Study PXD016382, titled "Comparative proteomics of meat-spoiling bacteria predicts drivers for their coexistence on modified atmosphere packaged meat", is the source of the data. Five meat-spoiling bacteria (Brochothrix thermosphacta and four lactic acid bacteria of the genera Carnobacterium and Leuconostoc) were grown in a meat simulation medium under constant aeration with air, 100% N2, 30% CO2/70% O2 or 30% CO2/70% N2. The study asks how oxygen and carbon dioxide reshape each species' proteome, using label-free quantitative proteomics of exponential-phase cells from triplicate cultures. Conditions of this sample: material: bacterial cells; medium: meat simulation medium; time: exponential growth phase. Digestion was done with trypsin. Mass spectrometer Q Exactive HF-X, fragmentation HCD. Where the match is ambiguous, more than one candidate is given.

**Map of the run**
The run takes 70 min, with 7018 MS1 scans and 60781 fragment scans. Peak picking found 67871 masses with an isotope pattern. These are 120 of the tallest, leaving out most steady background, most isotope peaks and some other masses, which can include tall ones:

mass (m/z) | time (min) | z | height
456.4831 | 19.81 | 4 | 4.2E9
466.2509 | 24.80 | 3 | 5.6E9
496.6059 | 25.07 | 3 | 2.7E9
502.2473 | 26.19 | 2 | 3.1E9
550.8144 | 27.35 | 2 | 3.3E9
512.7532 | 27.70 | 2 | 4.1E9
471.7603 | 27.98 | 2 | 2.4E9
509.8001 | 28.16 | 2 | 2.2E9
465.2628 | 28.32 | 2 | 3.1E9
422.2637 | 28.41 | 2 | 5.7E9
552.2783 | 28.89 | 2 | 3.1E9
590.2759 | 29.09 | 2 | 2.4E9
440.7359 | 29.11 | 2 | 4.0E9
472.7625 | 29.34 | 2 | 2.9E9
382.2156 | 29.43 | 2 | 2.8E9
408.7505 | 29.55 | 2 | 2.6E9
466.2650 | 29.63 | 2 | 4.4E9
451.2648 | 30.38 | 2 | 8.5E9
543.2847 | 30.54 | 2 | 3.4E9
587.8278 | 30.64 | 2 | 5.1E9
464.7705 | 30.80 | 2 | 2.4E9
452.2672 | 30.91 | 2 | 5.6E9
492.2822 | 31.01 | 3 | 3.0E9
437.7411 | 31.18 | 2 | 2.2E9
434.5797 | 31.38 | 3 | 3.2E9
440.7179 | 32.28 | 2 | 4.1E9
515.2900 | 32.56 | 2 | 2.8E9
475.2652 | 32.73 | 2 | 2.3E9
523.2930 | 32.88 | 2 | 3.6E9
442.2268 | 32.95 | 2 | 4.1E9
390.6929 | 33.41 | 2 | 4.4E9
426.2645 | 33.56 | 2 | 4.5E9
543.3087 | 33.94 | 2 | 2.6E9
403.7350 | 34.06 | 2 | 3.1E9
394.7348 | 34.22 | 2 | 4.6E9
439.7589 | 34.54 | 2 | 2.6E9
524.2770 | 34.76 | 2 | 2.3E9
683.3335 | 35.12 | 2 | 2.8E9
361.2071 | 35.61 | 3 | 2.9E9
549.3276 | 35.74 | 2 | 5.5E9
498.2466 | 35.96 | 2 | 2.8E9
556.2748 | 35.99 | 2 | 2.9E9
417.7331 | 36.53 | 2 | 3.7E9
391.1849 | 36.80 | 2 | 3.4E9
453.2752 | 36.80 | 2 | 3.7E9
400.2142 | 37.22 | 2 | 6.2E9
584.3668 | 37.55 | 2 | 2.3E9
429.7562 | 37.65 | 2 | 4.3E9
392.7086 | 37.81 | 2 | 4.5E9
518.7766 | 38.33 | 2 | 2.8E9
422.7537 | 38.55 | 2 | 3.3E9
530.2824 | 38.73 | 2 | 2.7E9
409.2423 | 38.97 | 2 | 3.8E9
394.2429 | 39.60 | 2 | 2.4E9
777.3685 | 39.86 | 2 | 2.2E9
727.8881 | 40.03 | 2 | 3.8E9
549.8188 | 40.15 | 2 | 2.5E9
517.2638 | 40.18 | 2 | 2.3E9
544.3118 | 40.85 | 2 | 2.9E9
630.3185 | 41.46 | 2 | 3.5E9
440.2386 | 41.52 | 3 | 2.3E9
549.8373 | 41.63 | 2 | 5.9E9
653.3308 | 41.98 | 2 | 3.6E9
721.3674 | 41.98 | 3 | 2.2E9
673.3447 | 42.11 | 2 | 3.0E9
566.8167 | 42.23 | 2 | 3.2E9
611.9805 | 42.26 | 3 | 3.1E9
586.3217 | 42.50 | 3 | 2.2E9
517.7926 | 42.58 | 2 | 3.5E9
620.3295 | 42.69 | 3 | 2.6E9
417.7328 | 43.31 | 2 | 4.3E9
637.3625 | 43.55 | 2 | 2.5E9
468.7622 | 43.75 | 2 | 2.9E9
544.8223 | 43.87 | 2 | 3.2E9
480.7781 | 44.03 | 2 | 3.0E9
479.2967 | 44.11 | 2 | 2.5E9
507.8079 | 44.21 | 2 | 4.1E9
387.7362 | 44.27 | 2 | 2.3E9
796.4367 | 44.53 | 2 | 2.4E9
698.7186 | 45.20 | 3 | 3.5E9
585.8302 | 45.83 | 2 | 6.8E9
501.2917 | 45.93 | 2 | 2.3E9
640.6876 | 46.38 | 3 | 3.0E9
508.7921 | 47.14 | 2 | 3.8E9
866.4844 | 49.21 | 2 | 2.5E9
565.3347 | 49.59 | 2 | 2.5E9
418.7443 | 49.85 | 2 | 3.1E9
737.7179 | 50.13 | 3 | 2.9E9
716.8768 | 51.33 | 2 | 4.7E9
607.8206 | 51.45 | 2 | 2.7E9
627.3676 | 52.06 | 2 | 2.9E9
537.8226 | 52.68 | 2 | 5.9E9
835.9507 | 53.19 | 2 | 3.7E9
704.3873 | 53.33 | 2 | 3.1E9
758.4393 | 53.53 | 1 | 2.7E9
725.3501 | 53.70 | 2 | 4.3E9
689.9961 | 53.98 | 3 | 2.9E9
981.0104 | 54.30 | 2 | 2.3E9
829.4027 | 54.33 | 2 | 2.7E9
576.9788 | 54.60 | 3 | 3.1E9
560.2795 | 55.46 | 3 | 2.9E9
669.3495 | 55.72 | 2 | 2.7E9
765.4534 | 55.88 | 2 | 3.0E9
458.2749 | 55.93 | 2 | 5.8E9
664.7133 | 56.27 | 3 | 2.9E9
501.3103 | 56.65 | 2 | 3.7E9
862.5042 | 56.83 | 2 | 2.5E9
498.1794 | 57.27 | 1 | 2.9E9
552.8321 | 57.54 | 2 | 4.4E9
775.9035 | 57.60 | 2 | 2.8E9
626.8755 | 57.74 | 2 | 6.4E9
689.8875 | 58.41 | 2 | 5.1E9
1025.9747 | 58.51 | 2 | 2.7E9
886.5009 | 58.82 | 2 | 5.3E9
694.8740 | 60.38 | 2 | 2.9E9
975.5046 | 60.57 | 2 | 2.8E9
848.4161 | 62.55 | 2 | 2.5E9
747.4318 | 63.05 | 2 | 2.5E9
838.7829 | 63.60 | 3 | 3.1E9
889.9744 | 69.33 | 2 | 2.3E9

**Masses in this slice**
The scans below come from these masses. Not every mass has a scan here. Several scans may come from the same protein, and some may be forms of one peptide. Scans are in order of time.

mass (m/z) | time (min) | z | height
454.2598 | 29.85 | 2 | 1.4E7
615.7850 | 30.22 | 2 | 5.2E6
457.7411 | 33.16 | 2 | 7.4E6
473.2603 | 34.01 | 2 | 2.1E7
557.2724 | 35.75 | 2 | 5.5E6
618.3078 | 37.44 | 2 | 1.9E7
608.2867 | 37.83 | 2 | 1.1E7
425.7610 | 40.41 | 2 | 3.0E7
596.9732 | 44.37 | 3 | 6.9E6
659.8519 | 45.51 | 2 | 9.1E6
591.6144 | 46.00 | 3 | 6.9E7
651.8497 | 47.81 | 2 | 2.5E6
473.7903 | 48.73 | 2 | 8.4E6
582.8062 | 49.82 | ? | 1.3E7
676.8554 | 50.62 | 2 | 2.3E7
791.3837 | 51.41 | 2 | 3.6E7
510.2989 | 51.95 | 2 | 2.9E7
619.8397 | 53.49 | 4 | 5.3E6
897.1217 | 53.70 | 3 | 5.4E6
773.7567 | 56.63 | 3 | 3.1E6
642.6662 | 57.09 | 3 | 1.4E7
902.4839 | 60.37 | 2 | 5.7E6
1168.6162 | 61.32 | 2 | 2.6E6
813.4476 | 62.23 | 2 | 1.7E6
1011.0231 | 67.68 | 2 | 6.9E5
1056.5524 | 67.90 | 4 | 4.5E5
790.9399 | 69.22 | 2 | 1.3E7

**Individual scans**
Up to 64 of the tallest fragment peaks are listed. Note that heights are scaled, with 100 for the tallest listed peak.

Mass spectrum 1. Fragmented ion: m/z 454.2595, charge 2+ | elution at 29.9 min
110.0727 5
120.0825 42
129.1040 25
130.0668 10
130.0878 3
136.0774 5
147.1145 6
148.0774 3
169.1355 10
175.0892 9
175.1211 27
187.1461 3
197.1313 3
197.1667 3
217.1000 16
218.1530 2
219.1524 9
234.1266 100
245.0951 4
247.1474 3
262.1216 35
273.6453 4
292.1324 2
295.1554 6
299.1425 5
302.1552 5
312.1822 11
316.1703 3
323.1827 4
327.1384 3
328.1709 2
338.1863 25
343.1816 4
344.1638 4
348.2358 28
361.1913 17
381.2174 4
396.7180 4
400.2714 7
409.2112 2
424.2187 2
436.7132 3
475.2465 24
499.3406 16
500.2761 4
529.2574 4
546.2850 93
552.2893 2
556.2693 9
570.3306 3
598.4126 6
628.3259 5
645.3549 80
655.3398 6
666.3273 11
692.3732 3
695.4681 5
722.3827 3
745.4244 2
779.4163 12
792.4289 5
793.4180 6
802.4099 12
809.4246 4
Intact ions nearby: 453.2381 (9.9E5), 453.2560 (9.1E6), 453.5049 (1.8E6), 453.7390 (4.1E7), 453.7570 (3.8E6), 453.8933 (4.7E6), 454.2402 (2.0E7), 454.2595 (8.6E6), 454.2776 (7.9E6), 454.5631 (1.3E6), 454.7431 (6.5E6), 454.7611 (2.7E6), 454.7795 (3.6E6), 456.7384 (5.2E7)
Putative IDs:
#1 KLNVDYR, 0.90
Matched peaks:
ion	m/z
immonium Y	136.08
y1	175.12
b4-H2O^2	219.15
y2	338.19
y4	552.29
b5	570.33
y5	666.33
y6	779.42
Further peaks fit a co-eluting peptide: NFVAYHR (2+), giving b2 262.12, y2 312.18, b3 361.19, y3 475.25, y4 546.29, y5 645.35, y6 792.43

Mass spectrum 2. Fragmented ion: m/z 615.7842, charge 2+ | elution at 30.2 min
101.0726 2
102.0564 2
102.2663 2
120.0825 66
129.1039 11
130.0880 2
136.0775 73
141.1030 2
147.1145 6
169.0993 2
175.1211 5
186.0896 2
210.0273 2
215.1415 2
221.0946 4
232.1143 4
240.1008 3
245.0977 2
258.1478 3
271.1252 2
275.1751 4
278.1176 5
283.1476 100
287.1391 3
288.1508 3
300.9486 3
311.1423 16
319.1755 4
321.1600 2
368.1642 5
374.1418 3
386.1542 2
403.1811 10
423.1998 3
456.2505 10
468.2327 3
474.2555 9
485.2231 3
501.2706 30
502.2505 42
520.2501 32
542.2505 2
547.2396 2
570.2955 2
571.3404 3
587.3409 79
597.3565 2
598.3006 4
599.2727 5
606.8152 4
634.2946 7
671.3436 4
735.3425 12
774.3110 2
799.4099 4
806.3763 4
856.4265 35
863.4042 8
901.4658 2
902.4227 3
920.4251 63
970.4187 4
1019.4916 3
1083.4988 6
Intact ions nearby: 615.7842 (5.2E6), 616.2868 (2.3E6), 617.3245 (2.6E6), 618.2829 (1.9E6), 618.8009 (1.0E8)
Putative IDs:
#1 FYGGATNPM[Oxidation]EK, 0.99
Matched peaks:
ion	m/z
immonium E	102.06
immonium F	120.08
y1-H2O	129.10
y1-NH3	130.09
immonium Y	136.08
y1	147.11
internal GGA	186.09
internal YG	221.09
internal PM[Oxidation]	245.10
y2-H2O	258.15
internal YGG	278.12
a2	283.15
internal ATN	287.14
b2	311.14
b3	368.16
internal PM[Oxidation]E	374.14
y8-H2O^2	423.20
y4-CH4SO	456.25
y4	520.25
y10^2	542.25
y5-CH4SO	570.30
y5	634.29
y6-CH4SO	671.34
y6	735.34
y7	806.38
y9-CH4SO	856.43
y8	863.40
y9-H2O	902.42
y9	920.43
y10-CH4SO	1019.49
y10	1083.50

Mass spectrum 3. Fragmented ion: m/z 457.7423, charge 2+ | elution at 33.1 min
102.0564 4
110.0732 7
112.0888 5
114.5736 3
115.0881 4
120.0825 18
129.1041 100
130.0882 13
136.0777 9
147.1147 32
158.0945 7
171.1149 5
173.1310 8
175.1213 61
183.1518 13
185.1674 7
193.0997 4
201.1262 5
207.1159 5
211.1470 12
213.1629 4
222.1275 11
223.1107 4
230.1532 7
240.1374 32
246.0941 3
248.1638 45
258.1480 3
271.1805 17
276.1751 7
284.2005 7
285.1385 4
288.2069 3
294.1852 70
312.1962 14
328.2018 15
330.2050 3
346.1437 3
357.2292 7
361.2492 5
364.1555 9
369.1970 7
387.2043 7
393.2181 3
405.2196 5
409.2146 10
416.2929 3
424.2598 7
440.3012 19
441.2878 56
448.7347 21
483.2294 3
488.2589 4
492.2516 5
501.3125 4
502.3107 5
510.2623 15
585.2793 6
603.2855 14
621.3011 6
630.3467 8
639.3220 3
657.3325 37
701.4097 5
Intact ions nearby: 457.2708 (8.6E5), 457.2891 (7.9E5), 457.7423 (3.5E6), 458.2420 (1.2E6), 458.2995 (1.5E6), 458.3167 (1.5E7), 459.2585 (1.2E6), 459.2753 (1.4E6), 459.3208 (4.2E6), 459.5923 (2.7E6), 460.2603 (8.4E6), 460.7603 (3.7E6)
Putative IDs:
#1 EKFTDFK, 0.99
Matched peaks:
ion	m/z
a1	102.06
immonium F	120.08
y1-H2O	129.10
y1-NH3	130.09
y1	147.11
a2	230.15
b2-H2O	240.14
b2	258.15
y2-H2O	276.18
y2	294.19
internal FTD-H2O	346.14
internal FTD	364.16
b3-H2O	387.20
y6^2	393.22
b3	405.22
y3	409.21
precursor-H2O^2	448.73
b4-H2O	488.26
y4-H2O	492.25
y4	510.26
b5-H2O	603.29
b5	621.30
y5-H2O	639.32
y5	657.33

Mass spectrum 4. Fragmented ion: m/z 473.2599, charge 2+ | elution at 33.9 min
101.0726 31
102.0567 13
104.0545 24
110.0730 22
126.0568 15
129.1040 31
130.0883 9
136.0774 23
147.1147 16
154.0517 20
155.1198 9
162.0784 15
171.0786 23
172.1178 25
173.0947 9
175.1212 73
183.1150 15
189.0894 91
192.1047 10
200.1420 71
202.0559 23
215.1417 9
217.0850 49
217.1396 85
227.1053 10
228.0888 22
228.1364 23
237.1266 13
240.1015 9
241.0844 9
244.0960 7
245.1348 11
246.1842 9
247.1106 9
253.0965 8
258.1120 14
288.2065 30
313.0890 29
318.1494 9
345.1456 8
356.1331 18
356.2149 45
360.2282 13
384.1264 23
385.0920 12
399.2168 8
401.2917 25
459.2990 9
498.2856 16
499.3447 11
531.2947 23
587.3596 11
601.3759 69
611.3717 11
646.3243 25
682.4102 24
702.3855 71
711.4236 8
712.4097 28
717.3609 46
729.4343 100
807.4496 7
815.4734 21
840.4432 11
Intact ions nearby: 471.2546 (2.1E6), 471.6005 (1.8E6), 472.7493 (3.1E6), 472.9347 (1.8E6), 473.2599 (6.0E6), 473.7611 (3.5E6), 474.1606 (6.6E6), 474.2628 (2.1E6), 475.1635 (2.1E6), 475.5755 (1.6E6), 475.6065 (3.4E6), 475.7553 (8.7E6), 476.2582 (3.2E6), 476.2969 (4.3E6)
Putative IDs:
#1 SEQEALIR, 0.70
#2 something else, 0.30
Matched peaks:
ion	m/z
immonium Q	101.07
immonium E	102.06
y1	175.12
a2	189.09
b2	217.09
y2	288.21
b3	345.15
y6-H2O^2	356.21
y3	401.29
y5	601.38
y6-H2O	711.42
y6-NH3	712.41
y6	729.43

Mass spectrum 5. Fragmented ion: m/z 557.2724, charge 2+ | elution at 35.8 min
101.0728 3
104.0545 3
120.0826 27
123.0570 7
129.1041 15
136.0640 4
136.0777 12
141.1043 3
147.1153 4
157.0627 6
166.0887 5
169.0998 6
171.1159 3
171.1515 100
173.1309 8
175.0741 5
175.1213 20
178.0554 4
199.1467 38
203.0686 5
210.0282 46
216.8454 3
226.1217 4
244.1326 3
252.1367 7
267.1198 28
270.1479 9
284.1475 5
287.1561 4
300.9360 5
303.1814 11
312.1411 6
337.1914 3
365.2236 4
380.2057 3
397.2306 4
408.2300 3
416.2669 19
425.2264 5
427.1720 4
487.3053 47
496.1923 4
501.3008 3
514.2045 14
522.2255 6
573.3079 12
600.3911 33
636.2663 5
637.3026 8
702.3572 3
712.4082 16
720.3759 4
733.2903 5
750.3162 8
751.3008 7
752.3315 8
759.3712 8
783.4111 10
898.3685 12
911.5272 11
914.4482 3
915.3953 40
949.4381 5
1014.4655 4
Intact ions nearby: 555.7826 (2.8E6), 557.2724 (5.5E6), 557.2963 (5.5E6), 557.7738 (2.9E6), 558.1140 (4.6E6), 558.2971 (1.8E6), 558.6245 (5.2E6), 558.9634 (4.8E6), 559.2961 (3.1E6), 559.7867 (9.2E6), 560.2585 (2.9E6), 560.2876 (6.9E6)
Putative IDs:
#1 VVYDKDNNF, 0.99
Matched peaks:
ion	m/z
immonium F	120.08
immonium Y	136.08
y1	166.09
a2	171.15
b2	199.15
internal YDKD	522.23
y5	637.30
b6-H2O	702.36
y6	752.33
y7-NH3	898.37
y7	915.40
y8	1014.47

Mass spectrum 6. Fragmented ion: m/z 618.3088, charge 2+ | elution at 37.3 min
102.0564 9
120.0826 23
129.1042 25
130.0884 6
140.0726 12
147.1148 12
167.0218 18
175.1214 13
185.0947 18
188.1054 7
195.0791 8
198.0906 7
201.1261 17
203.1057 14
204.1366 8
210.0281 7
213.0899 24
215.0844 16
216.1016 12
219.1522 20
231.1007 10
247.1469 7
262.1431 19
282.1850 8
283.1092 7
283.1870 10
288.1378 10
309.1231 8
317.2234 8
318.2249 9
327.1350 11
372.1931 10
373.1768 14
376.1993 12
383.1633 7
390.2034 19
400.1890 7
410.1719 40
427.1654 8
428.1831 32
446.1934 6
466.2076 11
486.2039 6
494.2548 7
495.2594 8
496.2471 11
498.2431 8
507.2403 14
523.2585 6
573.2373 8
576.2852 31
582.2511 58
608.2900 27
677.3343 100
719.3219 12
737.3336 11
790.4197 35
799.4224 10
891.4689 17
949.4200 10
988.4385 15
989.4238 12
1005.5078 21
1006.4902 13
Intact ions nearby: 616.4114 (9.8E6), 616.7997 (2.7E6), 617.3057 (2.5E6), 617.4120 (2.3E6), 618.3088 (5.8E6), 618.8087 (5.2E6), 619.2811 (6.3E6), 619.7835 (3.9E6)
Putative IDs:
#1 ETNTITWQDK, 0.99
Matched peaks:
ion	m/z
a1	102.06
y1-H2O	129.10
y1-NH3	130.09
y1	147.11
internal TN-CO	188.11
internal TN-H2O	198.09
a2	203.11
b2-H2O	213.09
internal TN	216.10
b2	231.10
y2	262.14
internal TW	288.14
b3-H2O	327.14
y3-H2O	372.19
y3-NH3	373.18
y3	390.20
b4-H2O	428.18
b4	446.19
y8-H2O^2	494.25
y4	576.29
y5	677.33
y6	790.42
y7	891.47
y8	1005.51

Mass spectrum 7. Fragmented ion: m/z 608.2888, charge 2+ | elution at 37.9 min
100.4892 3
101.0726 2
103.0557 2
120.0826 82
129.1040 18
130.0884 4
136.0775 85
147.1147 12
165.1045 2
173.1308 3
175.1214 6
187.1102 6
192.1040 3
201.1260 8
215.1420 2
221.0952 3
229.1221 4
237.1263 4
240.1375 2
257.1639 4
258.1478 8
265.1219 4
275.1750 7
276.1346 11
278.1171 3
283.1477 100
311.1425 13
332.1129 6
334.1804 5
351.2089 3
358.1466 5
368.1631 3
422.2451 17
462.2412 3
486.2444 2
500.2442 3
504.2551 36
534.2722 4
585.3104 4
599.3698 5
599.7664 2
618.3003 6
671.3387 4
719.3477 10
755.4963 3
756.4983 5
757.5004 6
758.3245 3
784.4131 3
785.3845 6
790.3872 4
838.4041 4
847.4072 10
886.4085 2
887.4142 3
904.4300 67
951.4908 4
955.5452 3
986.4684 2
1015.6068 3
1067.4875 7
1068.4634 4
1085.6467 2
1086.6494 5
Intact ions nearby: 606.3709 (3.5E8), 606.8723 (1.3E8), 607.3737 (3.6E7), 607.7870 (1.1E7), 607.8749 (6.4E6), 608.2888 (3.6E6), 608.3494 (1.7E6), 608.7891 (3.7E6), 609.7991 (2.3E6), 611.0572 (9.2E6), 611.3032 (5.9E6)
Putative IDs:
#1 FYGGATNPMEK picked at isotope +1, 0.99
Matched peaks:
ion	m/z
immonium F	120.08
y1-H2O	129.10
y1-NH3	130.09
immonium Y	136.08
y1	147.11
internal YG	221.10
y2-H2O	258.15
internal YGG	278.12
a2	283.15
b2	311.14
internal PME	358.15
b3	368.16
y4-H2O	486.24
y4	504.26
y5	618.30
y6	719.35
y7	790.39
y8	847.41
y9	904.43
y10	1067.49
b10	1068.46

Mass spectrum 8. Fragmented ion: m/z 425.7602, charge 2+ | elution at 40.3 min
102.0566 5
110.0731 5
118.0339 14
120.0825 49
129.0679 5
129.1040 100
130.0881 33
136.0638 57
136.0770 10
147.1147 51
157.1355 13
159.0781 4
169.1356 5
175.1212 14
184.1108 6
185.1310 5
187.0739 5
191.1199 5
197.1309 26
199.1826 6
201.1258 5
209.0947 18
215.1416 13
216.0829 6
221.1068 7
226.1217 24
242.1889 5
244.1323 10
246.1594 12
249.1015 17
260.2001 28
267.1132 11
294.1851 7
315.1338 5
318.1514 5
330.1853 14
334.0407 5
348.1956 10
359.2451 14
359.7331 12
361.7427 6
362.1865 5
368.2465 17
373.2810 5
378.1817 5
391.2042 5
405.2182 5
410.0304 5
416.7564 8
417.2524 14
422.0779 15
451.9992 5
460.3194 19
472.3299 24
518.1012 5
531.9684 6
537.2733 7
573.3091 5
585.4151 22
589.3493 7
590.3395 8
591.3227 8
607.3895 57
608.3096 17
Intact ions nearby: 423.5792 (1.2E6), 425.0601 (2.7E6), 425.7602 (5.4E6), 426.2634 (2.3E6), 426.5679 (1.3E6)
Putative IDs:
#1 DKFSILK, 0.99
Matched peaks:
ion	m/z
immonium F	120.08
y1-H2O	129.10
y1-NH3	130.09
y1	147.11
b2-H2O	226.12
y2-H2O	242.19
b2	244.13
y2	260.20
internal FSI-H2O	330.19
internal FSI	348.20
y6-H2O^2	359.25
y6-NH3^2	359.73
y6^2	368.25
b3	391.20
precursor-H2O^2	416.76
y4	460.32
b5-H2O	573.31
b5	591.32
y5	607.39

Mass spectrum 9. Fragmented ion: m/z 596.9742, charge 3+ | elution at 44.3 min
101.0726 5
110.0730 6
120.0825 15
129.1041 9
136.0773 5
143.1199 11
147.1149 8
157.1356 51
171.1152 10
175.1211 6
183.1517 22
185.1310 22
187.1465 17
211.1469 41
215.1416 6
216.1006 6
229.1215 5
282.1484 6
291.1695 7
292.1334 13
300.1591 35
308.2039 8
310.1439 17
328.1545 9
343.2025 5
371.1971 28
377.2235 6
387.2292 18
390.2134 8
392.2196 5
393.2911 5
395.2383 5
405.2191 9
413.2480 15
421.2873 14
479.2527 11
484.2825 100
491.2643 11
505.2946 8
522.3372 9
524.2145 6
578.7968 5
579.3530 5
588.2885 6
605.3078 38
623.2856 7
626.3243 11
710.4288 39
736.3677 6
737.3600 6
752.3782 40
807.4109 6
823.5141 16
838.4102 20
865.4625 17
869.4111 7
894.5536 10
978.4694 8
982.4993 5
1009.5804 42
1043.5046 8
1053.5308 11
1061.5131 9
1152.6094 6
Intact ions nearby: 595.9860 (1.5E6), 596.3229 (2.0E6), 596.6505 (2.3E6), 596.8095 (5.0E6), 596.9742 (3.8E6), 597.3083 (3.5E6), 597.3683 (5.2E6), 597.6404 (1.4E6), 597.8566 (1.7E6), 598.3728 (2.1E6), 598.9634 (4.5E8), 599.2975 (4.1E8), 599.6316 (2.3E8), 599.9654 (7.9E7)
Putative IDs:
#1 LGEEAHVALDQFSTSGK, 0.99
Matched peaks:
ion	m/z
immonium Q	101.07
immonium H	110.07
immonium F	120.08
y1-H2O	129.10
a2	143.12
y1	147.11
b2	171.12
b3-H2O	282.15
y3	291.17
b3	300.16
y4	392.22
y5	479.25
y6	626.32
b7	736.37
y7-NH3	737.36
b8	807.41
y16^2	838.41
y8	869.41
y9	982.50
y10	1053.53
y11	1152.61
Further peaks fit a co-eluting peptide: AIDAILIAHEK (2+), giving b2 185.13, b4 371.20, b5 484.28, y6 710.43, y7 823.51, y8 894.55, y9 1009.58

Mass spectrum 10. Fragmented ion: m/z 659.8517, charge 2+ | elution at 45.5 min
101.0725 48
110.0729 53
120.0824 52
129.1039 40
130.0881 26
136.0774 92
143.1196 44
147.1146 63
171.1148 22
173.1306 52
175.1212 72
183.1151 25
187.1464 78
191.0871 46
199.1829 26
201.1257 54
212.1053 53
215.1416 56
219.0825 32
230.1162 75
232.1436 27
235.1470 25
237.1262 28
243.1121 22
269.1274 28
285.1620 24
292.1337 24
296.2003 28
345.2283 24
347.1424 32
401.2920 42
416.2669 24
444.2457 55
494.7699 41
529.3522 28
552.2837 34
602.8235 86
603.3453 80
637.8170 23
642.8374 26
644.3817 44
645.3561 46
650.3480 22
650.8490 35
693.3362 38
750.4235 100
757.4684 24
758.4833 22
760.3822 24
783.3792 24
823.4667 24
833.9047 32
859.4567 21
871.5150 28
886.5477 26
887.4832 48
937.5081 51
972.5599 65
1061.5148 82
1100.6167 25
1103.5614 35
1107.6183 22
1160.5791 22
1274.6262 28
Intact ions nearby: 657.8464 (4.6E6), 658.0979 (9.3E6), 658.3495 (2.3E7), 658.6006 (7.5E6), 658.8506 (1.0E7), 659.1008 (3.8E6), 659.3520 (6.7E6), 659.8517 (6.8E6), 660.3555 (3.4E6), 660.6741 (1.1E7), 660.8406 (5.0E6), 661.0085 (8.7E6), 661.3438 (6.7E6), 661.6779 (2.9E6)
Putative IDs:
#1 M[Oxidation]AQTNLDLALGR, 0.99
Matched peaks:
ion	m/z
immonium Q	101.07
y1	175.12
a2	191.09
b2	219.08
y2	232.14
y3	345.23
b3	347.14
y4	416.27
y5	529.35
y6	644.38
precursor-H2O^2	650.85
y7	757.47
y8	871.52
y9	972.56
y10	1100.62
Further peaks fit a co-eluting peptide: VTITYQNVSDVDHAVYR (3+), giving b2 201.13, y5 645.36, y6 760.38, y7 859.46, y9 1061.51, y10 1160.58, y11 1274.63

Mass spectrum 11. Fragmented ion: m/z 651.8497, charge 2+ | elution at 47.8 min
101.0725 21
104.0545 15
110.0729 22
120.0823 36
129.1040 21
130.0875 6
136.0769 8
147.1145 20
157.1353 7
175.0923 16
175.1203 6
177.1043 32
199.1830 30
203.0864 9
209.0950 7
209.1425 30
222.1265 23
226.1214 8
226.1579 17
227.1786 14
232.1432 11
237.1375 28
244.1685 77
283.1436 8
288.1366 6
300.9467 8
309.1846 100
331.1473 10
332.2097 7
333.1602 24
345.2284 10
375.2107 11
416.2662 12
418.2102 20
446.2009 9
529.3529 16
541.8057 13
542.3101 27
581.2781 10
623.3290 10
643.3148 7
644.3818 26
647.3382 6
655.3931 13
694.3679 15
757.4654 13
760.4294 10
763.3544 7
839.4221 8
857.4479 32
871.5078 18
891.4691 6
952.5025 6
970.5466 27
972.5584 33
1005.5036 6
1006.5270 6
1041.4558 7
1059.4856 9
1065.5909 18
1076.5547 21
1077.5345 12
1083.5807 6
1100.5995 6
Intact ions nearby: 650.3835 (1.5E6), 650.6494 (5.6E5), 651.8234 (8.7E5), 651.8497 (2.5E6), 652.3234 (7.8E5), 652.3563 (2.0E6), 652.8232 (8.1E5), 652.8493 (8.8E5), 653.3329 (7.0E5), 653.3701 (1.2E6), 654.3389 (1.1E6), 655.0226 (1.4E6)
Compared with scan 10, this peptide measures about 16.00 Da lighter. Shared peaks include scan 10's y2, y3, y4, y5, y6, y7, y8 and y9. Shifted by that mass: scan 10's b3 to 331.15.
Putative IDs:
#1 MAQTNLDLALGR, 0.90
Matched peaks:
ion	m/z
immonium Q	101.07
immonium M	104.05
a2	175.09
y1	175.12
b2	203.09
y2	232.14
b3	331.15
y3	345.23
y4	416.27
y5	529.35
y10-H2O^2	541.81
y6	644.38
y7	757.47
y8	871.51
y9	972.56

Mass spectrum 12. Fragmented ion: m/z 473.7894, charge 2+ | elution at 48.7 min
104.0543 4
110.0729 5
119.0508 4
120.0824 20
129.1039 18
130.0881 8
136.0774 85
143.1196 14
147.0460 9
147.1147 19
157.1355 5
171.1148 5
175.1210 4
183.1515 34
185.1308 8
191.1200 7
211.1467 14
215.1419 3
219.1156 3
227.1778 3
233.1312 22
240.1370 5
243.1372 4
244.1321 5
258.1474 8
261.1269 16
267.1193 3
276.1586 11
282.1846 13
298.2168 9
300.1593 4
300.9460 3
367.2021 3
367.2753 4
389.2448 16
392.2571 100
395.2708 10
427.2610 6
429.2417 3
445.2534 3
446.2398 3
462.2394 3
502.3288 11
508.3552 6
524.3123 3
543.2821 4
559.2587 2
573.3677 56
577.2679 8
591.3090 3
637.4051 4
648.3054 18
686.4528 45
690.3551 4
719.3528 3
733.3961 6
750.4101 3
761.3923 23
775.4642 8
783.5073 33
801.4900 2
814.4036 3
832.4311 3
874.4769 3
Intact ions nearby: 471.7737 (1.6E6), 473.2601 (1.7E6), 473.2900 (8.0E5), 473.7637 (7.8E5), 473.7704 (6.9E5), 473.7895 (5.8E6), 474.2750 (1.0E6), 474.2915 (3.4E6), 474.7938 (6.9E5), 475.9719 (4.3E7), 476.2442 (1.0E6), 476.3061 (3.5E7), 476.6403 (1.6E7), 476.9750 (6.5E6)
Putative IDs:
#1 YPIAILEK, 0.99
Matched peaks:
ion	m/z
y1-H2O	129.10
y1-NH3	130.09
immonium Y	136.08
y1	147.11
internal IA-CO	157.14
internal PI-CO	183.15
internal IA	185.13
internal PI	211.15
internal LE-CO	215.14
internal IL	227.18
a2	233.13
internal LE	243.14
y2-H2O	258.15
b2	261.13
y2	276.16
internal PIA	282.18
internal IAI	298.22
y3	389.24
y7^2	392.26
internal PIAI	395.27
internal AILE	427.26
b4	445.25
y4	502.33
internal PIAIL	508.36
y5	573.37
y6	686.45
y7	783.51

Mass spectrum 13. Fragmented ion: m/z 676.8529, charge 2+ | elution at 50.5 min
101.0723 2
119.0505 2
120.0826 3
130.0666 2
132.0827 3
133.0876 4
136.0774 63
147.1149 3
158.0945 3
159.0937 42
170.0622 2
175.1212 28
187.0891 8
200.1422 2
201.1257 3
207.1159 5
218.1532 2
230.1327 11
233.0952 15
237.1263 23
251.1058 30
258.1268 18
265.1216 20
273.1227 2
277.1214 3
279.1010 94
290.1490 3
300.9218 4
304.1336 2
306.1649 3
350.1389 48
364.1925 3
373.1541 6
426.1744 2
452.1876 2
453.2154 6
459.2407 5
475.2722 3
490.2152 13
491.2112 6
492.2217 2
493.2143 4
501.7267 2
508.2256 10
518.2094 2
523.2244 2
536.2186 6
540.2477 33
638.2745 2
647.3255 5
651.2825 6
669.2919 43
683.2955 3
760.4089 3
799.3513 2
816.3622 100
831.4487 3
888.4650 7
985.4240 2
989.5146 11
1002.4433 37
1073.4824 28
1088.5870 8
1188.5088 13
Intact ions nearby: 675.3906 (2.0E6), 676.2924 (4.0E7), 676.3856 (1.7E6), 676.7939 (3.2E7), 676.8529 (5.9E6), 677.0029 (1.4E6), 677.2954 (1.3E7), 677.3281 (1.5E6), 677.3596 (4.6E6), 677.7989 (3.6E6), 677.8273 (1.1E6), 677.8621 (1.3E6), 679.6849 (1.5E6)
Putative IDs:
#1 TYVTGALGDWAAK, 0.99
Matched peaks:
ion	m/z
immonium Y	136.08
y1	147.11
immonium W	159.09
y2-H2O	200.14
y2-NH3	201.13
y2	218.15
a2	237.13
b2	265.12
b3	364.19
internal DWA	373.15
y4	475.27
y6	647.33
y7	760.41
y8	831.45
y9	888.47
y10	989.51
y11	1088.59
Further peaks fit a co-eluting peptide: YDAWFESYDR (2+), giving y1 175.12, b2 279.10, y2 290.15, b3 350.14, y3 453.22, b4 536.22, y4 540.25, y5 669.29, b5 683.30, y6 816.36, y7 1002.44, y8 1073.48, y9 1188.51

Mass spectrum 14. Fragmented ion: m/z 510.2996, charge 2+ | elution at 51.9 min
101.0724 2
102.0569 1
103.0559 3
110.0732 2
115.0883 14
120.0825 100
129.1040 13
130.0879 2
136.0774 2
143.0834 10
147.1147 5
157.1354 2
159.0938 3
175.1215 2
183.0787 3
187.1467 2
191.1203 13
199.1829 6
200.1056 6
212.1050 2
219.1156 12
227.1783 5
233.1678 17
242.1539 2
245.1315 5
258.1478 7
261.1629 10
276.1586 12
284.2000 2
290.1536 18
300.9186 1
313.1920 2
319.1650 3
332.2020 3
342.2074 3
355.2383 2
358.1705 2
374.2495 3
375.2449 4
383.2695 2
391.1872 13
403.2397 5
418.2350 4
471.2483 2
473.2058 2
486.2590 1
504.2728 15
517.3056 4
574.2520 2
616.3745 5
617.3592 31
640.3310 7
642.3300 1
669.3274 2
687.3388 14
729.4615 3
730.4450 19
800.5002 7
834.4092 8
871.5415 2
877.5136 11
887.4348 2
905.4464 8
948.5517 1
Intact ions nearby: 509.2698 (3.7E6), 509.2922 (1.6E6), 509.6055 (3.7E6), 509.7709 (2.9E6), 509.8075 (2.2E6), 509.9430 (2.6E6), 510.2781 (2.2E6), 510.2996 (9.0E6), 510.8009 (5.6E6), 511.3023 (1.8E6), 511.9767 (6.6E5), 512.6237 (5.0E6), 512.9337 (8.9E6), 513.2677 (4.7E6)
Putative IDs:
#1 AAFLIIDEK, 0.99
Matched peaks:
ion	m/z
immonium E	102.06
a2	115.09
immonium F	120.08
y1-H2O	129.10
y1-NH3	130.09
b2	143.08
y1	147.11
internal LI-CO	199.18
internal LI	227.18
internal FL-CO	233.17
y2-H2O	258.15
internal FL	261.16
y2	276.16
b3	290.15
internal AFL	332.20
internal IID	342.21
internal FLI	374.25
a4	375.24
y3	391.19
b4	403.24
internal IIDE	471.25
y4-H2O	486.26
y4	504.27
y5	617.36
y6	730.45
y7	877.51
y8	948.55
Further peaks fit a co-eluting peptide: FAALVVVGDK (2+), giving b2 219.12, y3 319.17, y4 418.24, y5 517.31, y6 616.37, y7 729.46, y8 800.50, y9 871.54

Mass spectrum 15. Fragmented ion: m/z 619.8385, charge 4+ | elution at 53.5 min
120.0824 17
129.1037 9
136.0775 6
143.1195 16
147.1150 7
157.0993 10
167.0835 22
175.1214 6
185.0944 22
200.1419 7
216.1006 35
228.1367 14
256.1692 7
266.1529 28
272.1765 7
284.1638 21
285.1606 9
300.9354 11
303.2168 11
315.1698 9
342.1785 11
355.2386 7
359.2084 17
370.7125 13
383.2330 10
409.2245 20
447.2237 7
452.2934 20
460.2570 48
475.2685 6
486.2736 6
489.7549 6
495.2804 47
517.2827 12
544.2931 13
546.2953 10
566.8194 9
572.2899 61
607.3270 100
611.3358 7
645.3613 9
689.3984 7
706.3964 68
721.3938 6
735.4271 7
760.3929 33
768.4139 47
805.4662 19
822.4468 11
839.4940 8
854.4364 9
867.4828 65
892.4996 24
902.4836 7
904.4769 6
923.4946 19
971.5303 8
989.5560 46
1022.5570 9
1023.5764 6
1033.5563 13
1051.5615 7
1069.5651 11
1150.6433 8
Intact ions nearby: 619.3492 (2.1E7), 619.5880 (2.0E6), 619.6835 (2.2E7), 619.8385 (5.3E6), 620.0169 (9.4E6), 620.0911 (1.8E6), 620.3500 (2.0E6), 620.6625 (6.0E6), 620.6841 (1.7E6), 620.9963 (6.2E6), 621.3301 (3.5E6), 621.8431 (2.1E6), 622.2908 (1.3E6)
Putative IDs:
#1 LNNILTVGDTHYTNLAFLGDKR picked at isotope +1, 0.80
#2 something else, 0.20
Matched peaks:
ion	m/z
immonium F	120.08
immonium Y	136.08
y1	175.12
a2	200.14
b2	228.14
y2	303.22
b3	342.18
y6-H2O^2	359.21
y4	475.27
y6	735.43
y13^2	768.41
y15^2	854.44
b9-NH3	923.49
b10-H2O	1023.58

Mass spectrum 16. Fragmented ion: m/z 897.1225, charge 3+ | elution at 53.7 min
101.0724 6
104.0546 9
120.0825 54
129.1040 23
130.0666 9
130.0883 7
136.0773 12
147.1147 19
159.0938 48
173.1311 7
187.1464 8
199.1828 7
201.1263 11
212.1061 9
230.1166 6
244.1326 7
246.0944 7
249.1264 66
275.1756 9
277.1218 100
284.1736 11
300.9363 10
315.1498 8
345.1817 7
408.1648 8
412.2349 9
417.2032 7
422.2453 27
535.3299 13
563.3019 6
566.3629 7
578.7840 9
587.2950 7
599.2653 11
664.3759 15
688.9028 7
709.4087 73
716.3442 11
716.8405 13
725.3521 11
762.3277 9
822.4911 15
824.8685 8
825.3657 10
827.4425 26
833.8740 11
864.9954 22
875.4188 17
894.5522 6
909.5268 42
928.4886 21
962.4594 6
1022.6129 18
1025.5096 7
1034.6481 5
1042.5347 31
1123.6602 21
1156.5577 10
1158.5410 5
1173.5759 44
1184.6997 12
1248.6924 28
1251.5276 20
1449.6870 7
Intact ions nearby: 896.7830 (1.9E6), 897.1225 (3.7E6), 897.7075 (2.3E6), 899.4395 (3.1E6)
Putative IDs:
#1 MPNQQYLSSSDWQTLSLPTVQHK picked at isotope +1, 0.98
Matched peaks:
ion	m/z
immonium Q	101.07
immonium M	104.05
y1-H2O	129.10
y1-NH3	130.09
immonium Y	136.08
y1	147.11
immonium W	159.09
y2	284.17
a3	315.15
y3	412.23
internal PTVQH	563.30
b5	599.27
y6	709.41
b6	762.33
y7	822.49
b7	875.42
y8	909.53
b8	962.46
y9	1022.61
y10	1123.66
b11	1251.53

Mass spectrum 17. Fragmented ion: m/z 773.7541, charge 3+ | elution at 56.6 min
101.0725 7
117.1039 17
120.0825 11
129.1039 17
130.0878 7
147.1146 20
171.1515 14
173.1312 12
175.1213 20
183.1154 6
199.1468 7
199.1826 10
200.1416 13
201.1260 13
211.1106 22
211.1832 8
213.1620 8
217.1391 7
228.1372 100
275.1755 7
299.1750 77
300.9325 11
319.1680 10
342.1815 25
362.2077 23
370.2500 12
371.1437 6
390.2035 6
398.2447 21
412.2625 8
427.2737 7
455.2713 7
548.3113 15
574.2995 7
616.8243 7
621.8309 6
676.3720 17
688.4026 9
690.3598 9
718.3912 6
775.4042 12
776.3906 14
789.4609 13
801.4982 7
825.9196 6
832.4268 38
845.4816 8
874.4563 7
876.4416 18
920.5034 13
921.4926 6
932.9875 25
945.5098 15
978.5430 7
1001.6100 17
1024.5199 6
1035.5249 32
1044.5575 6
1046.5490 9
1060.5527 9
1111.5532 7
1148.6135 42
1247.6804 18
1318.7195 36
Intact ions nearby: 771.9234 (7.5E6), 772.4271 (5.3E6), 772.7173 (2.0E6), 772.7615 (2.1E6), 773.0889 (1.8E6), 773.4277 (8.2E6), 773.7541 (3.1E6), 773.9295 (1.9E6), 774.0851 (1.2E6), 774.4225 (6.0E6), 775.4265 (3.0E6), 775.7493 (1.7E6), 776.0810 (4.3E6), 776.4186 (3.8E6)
Putative IDs:
#1 LNNILTVGDTHYTNLAFLGDK, 0.90
Matched peaks:
ion	m/z
immonium F	120.08
y1-H2O	129.10
y1-NH3	130.09
y1	147.11
a2	200.14
b2-NH3	211.11
b2	228.14
y3	319.17
b3	342.18
a4	427.27
b4	455.27
y12^2	690.36
y14^2	776.39
y15^2	825.92
y16^2	876.44
y17^2	932.99
y9	978.54
y19^2	1046.55
Further peaks fit a co-eluting peptide: VQAVLDMIQSVSQK (2+), giving y2 275.18, b3 299.18, y3 362.21, b4 398.24, y5 548.31, y6 676.37, y7 789.46, y8 920.50, y9 1035.52, y10 1148.61, y11 1247.68, y12 1318.72

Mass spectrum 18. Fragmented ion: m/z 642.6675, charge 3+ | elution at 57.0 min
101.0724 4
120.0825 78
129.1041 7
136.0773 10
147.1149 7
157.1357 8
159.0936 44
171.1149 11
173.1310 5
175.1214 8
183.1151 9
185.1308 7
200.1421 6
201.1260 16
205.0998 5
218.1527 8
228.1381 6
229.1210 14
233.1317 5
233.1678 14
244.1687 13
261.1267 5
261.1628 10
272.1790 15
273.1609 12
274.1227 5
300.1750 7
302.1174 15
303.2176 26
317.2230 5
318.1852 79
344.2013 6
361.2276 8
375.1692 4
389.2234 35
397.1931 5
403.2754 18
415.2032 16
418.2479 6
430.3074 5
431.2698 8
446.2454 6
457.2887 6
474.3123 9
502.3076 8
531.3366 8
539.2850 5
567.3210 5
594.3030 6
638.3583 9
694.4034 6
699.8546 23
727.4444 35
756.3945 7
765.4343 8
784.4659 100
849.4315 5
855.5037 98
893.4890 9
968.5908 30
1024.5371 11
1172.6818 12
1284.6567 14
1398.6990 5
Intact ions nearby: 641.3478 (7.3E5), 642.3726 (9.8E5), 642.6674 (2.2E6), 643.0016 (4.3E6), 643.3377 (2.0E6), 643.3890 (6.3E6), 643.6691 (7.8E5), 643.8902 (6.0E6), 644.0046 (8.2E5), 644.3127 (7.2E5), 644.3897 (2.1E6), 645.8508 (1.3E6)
Putative IDs:
#1 IDWINPYMQAYLDKR, 0.99
Matched peaks:
ion	m/z
immonium Q	101.07
immonium Y	136.08
immonium W	159.09
y1	175.12
a2	201.13
b2	229.12
y2	303.22
internal NPY	375.17
b3-H2O	397.19
b3	415.20
y3	418.25
y4	531.34
y9^2	594.30
y5	694.40
y11^2	699.85
y12^2	756.39
y6	765.43
y13^2	849.43
y7	893.49
y8	1024.54
y10	1284.66
y11	1398.70
Further peaks fit a co-eluting peptide: IGFLAGPAELVAK (2+), giving y1 147.11, b2 171.11, y2 218.15, y3 317.22, b3 318.19, y4 430.31, b4 431.27, b5 502.31, y7 727.44, y8 784.47, y9 855.50, y10 968.59, y12 1172.68

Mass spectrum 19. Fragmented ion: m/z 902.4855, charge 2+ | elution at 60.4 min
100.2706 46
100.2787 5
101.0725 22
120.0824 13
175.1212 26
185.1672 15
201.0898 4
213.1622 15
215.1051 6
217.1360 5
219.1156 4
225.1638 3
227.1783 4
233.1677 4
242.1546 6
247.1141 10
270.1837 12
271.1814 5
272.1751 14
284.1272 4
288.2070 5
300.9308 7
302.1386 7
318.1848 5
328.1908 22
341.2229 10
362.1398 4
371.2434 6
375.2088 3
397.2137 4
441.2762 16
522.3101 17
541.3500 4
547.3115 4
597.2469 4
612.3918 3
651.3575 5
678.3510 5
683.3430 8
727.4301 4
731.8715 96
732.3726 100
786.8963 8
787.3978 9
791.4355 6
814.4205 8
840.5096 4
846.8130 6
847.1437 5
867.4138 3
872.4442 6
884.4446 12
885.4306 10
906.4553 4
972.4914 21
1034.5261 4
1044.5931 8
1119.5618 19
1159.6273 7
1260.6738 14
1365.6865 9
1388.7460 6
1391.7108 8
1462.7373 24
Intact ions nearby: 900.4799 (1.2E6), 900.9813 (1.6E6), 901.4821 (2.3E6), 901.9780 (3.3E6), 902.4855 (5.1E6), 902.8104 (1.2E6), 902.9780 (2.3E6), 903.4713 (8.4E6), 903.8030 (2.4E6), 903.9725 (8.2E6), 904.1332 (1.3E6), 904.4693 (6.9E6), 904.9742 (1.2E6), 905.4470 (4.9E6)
Putative IDs:
#1 VLQPPFSQDIMMQLR picked at isotope +1, 0.99
Matched peaks:
ion	m/z
immonium Q	101.07
immonium F	120.08
y1	175.12
a2	185.17
b2	213.16
y2-NH3	271.18
y2	288.21
b3	341.22
y4	547.31
y5	678.35
y11^2	683.34
y12^2	731.87
y12^2 isotope	732.37
y13-H2O^2	786.90
y13-H2O^2 isotope	787.40
y6	791.44
y8	1034.53
y11	1365.69
y12	1462.74

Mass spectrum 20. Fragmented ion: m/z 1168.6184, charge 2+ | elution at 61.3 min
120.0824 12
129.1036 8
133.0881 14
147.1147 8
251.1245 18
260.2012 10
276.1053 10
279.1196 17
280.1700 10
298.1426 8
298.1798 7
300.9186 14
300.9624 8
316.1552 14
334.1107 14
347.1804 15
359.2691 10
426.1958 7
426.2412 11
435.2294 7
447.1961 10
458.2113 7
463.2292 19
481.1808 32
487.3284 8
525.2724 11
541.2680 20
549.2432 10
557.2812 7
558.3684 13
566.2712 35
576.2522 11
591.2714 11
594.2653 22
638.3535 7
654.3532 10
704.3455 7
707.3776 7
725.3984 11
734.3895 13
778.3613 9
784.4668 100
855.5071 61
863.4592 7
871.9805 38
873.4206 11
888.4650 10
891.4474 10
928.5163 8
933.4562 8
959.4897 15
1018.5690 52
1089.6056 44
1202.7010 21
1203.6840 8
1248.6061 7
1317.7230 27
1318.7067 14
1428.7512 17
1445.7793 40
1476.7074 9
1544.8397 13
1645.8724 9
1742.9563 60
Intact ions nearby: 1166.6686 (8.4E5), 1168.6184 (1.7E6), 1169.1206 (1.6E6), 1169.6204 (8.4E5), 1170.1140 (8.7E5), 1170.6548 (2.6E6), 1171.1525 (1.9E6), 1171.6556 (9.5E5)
Putative IDs:
#1 FMSDLPTVQDLAYAPEAQVLK, 0.90
Matched peaks:
ion	m/z
immonium F	120.08
y1-H2O	129.10
y1	147.11
a2	251.12
y2	260.20
b2	279.12
internal PTV-H2O	280.17
internal APE	298.14
internal PTV	298.18
internal SDL	316.16
internal MSD	334.11
y3	359.27
internal PTVQ	426.24
internal MSDL	447.20
b4	481.18
y4	487.33
internal PEAQV	525.27
internal PTVQD	541.27
y5	558.37
a5	566.27
b5-H2O	576.25
b5	594.27
internal PTVQDL	654.35
y7	784.47
y8	855.51
y16-NH3^2	863.46
y16^2	871.98
b8-H2O	873.42
b8	891.45
y17^2	928.52
y9	1018.57
y10	1089.61
y11	1202.70
y12	1317.72
y13-NH3	1428.75
y13	1445.78
y14	1544.84
y16	1742.96

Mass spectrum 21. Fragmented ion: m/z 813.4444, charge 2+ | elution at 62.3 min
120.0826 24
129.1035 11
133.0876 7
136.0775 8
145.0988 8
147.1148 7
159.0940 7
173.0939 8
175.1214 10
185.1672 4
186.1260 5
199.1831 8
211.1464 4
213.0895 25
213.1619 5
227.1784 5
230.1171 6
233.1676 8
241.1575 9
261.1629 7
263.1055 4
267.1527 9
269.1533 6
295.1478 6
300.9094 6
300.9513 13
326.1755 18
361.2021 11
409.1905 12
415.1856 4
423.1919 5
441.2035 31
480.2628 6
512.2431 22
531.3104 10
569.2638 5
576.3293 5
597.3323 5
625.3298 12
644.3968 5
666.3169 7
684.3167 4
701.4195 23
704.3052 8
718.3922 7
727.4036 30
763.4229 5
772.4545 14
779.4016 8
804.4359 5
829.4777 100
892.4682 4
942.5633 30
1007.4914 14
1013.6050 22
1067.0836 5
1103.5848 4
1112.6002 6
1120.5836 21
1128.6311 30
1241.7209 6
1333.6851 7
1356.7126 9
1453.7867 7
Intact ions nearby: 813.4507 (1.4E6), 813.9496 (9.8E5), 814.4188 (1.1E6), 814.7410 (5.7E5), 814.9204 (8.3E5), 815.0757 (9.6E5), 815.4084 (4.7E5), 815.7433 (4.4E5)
Putative IDs:
#1 ATPDLDAIGAGLGIWR, 0.99
Matched peaks:
ion	m/z
a2	145.10
immonium W	159.09
b2	173.09
y1	175.12
internal PD	213.09
internal PDL	326.18
y2	361.20
internal DLDA	415.19
internal PDLD	441.20
internal PDLDA	512.24
y4	531.31
internal PDLDAI	625.33
y5	644.40
b7-H2O	666.32
y6	701.42
y14-H2O^2	718.39
y14^2	727.40
y7	772.45
b8-H2O	779.40
precursor-H2O^2	804.44
y8	829.48
y9	942.56
y10	1013.61
y11	1128.63
y12	1241.72
y14	1453.79

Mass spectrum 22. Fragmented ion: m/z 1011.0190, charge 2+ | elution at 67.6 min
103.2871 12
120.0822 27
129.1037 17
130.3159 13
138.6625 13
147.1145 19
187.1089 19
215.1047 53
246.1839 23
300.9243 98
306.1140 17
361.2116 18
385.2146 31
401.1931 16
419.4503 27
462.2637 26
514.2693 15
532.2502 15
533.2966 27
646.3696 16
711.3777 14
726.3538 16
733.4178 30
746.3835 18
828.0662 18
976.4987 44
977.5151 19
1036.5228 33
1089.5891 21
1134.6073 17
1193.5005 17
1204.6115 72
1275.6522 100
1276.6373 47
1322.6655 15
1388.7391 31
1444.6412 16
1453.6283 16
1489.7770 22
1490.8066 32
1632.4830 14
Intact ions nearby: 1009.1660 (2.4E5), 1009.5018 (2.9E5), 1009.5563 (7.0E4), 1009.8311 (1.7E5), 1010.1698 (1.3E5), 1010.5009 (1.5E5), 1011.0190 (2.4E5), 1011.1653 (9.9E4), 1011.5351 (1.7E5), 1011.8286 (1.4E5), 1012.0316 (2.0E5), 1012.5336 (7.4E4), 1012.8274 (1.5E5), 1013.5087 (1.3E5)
Putative IDs:
#1 DVLGM[Oxidation]TLADLDQSLATDVK, 0.99
Matched peaks:
ion	m/z
y1-H2O	129.10
y1	147.11
a2	187.11
b2	215.10
y2	246.18
internal GM[Oxidation]T	306.11
y3	361.21
b4	385.21
y4	462.26
b5	532.25
y5	533.30
y7	733.42
b7	746.38
y9	976.50
y10	1089.59
y11	1204.61
y12	1275.65
y13	1388.74
y14	1489.78

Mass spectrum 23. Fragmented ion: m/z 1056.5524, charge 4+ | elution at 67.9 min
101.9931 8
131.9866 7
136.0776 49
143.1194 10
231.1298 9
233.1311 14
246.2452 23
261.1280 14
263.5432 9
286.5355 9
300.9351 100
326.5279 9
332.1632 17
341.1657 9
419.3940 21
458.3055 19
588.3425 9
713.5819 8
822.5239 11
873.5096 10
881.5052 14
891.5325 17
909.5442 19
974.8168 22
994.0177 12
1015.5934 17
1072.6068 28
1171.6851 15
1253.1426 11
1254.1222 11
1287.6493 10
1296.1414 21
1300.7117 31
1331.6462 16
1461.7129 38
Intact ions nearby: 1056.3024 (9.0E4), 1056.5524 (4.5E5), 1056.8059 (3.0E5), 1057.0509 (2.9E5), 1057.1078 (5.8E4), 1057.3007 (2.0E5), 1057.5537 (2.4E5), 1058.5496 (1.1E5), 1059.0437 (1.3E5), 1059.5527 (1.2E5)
Putative IDs:
#1 GLAEKPLLSYVEPYASSTSELVVEMLQYQDQSHAPITK picked at isotope +1, 0.90
Matched peaks:
ion	m/z
immonium Y	136.08
a2	143.12
y2-NH3	231.13
internal PYA	332.16
y4	458.31
b8	822.52
b9-H2O	891.53
b9	909.54
y26^3	974.82
y17^2	994.02
b10	1072.61
b11	1171.69
y11	1287.65
y23^2	1296.14
b12	1300.71
y24^2	1331.65
y26^2	1461.71

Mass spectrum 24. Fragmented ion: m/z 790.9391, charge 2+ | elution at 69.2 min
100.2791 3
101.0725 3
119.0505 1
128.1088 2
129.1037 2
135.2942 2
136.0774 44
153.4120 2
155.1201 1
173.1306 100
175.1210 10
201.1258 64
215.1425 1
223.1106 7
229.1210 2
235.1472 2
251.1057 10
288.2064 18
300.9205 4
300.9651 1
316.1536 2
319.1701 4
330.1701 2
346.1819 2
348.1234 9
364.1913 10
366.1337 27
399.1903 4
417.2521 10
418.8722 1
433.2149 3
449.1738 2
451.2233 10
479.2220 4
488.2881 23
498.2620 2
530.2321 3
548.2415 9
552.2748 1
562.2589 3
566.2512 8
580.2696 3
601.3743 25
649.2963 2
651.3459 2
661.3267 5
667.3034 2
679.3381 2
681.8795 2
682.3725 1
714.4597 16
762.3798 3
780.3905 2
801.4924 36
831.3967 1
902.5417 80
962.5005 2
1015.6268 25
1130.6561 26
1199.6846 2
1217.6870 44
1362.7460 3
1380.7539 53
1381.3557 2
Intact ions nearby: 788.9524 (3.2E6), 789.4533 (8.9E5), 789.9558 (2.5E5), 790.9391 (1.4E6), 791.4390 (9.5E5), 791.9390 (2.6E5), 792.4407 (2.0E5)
Putative IDs:
#1 TVYSDITSLLAEIR, 0.99
Matched peaks:
ion	m/z
immonium Y	136.08
a2	173.13
y1	175.12
b2	201.13
internal IT	215.14
internal YS-CO	223.11
internal DI	229.12
internal YS	251.11
y2	288.21
internal SDI	316.15
internal DIT	330.17
b3-H2O	346.18
internal YSD-H2O	348.12
b3	364.19
internal YSD	366.13
y3	417.25
b4-H2O	433.21
b4	451.22
internal YSDI	479.22
y4	488.29
b5-H2O	548.24
b5	566.25
y5	601.37
a6	651.35
b6-H2O	661.33
b6	679.34
y12-H2O^2	681.88
y12-NH3^2	682.37
y6	714.46
b7-H2O	762.38
b7	780.39
y7	801.49
y8	902.54
b9-H2O	962.50
y9	1015.63
y10	1130.66
y11-H2O	1199.68
y11	1217.69
y12-H2O	1362.75
y12	1380.75

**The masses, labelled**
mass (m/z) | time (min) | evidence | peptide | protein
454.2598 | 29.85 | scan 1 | KLNVDYR | mprF
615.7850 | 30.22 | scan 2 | FYGGATNPM[Oxidation]EK | Cyclic-di-AMP phosphodiesterase (A0AB35G168)
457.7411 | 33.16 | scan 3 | EKFTDFK | Cyclic-di-AMP phosphodiesterase (A0AB35G168)
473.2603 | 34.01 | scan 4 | SEQEALIR (uncertain) | Cyclic-di-AMP phosphodiesterase (A0AB35G168), if the peptide is right
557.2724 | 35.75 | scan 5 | VVYDKDNNF | mprF
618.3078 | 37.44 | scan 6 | ETNTITWQDK | Cyclic-di-AMP phosphodiesterase (A0AB35G168)
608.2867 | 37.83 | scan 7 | FYGGATNPMEK picked at isotope +1 | Cyclic-di-AMP phosphodiesterase (A0AB35G168)
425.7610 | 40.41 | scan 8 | DKFSILK | Cyclic-di-AMP phosphodiesterase (A0AB35G168)
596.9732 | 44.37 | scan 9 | LGEEAHVALDQFSTSGK | mprF
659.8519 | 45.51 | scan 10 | M[Oxidation]AQTNLDLALGR | Cyclic-di-AMP phosphodiesterase (A0AB35G168)
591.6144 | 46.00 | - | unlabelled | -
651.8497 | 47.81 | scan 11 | MAQTNLDLALGR | Cyclic-di-AMP phosphodiesterase (A0AB35G168)
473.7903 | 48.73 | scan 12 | YPIAILEK | mprF
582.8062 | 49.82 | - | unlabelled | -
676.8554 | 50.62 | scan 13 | TYVTGALGDWAAK | Cyclic-di-AMP phosphodiesterase (A0AB35G168)
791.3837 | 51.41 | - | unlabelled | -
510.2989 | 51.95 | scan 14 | AAFLIIDEK | Cyclic-di-AMP phosphodiesterase (A0AB35G168)
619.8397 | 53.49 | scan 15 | LNNILTVGDTHYTNLAFLGDKR picked at isotope +1 (uncertain) | mprF, if the peptide is right
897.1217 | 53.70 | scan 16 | MPNQQYLSSSDWQTLSLPTVQHK picked at isotope +1 | mutY
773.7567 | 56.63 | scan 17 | LNNILTVGDTHYTNLAFLGDK | mprF
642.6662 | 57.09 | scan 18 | IDWINPYMQAYLDKR | Cyclic-di-AMP phosphodiesterase (A0AB35G168)
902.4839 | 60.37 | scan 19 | VLQPPFSQDIMMQLR picked at isotope +1 | mprF
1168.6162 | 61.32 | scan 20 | FMSDLPTVQDLAYAPEAQVLK | mutY
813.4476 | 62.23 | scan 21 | ATPDLDAIGAGLGIWR | Cyclic-di-AMP phosphodiesterase (A0AB35G168)
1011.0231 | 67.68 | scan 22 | DVLGM[Oxidation]TLADLDQSLATDVK | Cyclic-di-AMP phosphodiesterase (A0AB35G168)
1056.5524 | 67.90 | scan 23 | GLAEKPLLSYVEPYASSTSELVVEMLQYQDQSHAPITK picked at isotope +1 | Cyclic-di-AMP phosphodiesterase (A0AB35G168)
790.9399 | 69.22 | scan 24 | TVYSDITSLLAEIR | Cyclic-di-AMP phosphodiesterase (A0AB35G168)

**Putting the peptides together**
- Scans 1, 5, 9, 12, 17 and 19: 6 peptides of Bifunctional lysylphosphatidylglycerol flippase/synthetase MprF (mprF, A0AB35FXS8). These scans cover residues 296-302, 518-538, 616-632, 653-667, 695-702 and 842-850 of its 850 residues. Scan 15 may belong here too.
- Scans 2, 3, 6, 7, 8, 10, 11, 13, 14, 18, 21, 22, 23 and 24: 12 peptides of Cyclic-di-AMP phosphodiesterase (KII88_08400, A0AB35G168). These scans cover residues 105-138, 145-154, 214-226, 254-260, 292-303, 319-329, 358-373, 381-403, 472-509 and 557-563 of its 676 residues. Scan 4 may belong here too.
- Scans 16 and 20: 2 peptides of Adenine DNA glycosylase (mutY, A0AB35G185). These scans cover residues 61-81 and 309-331 of its 340 residues.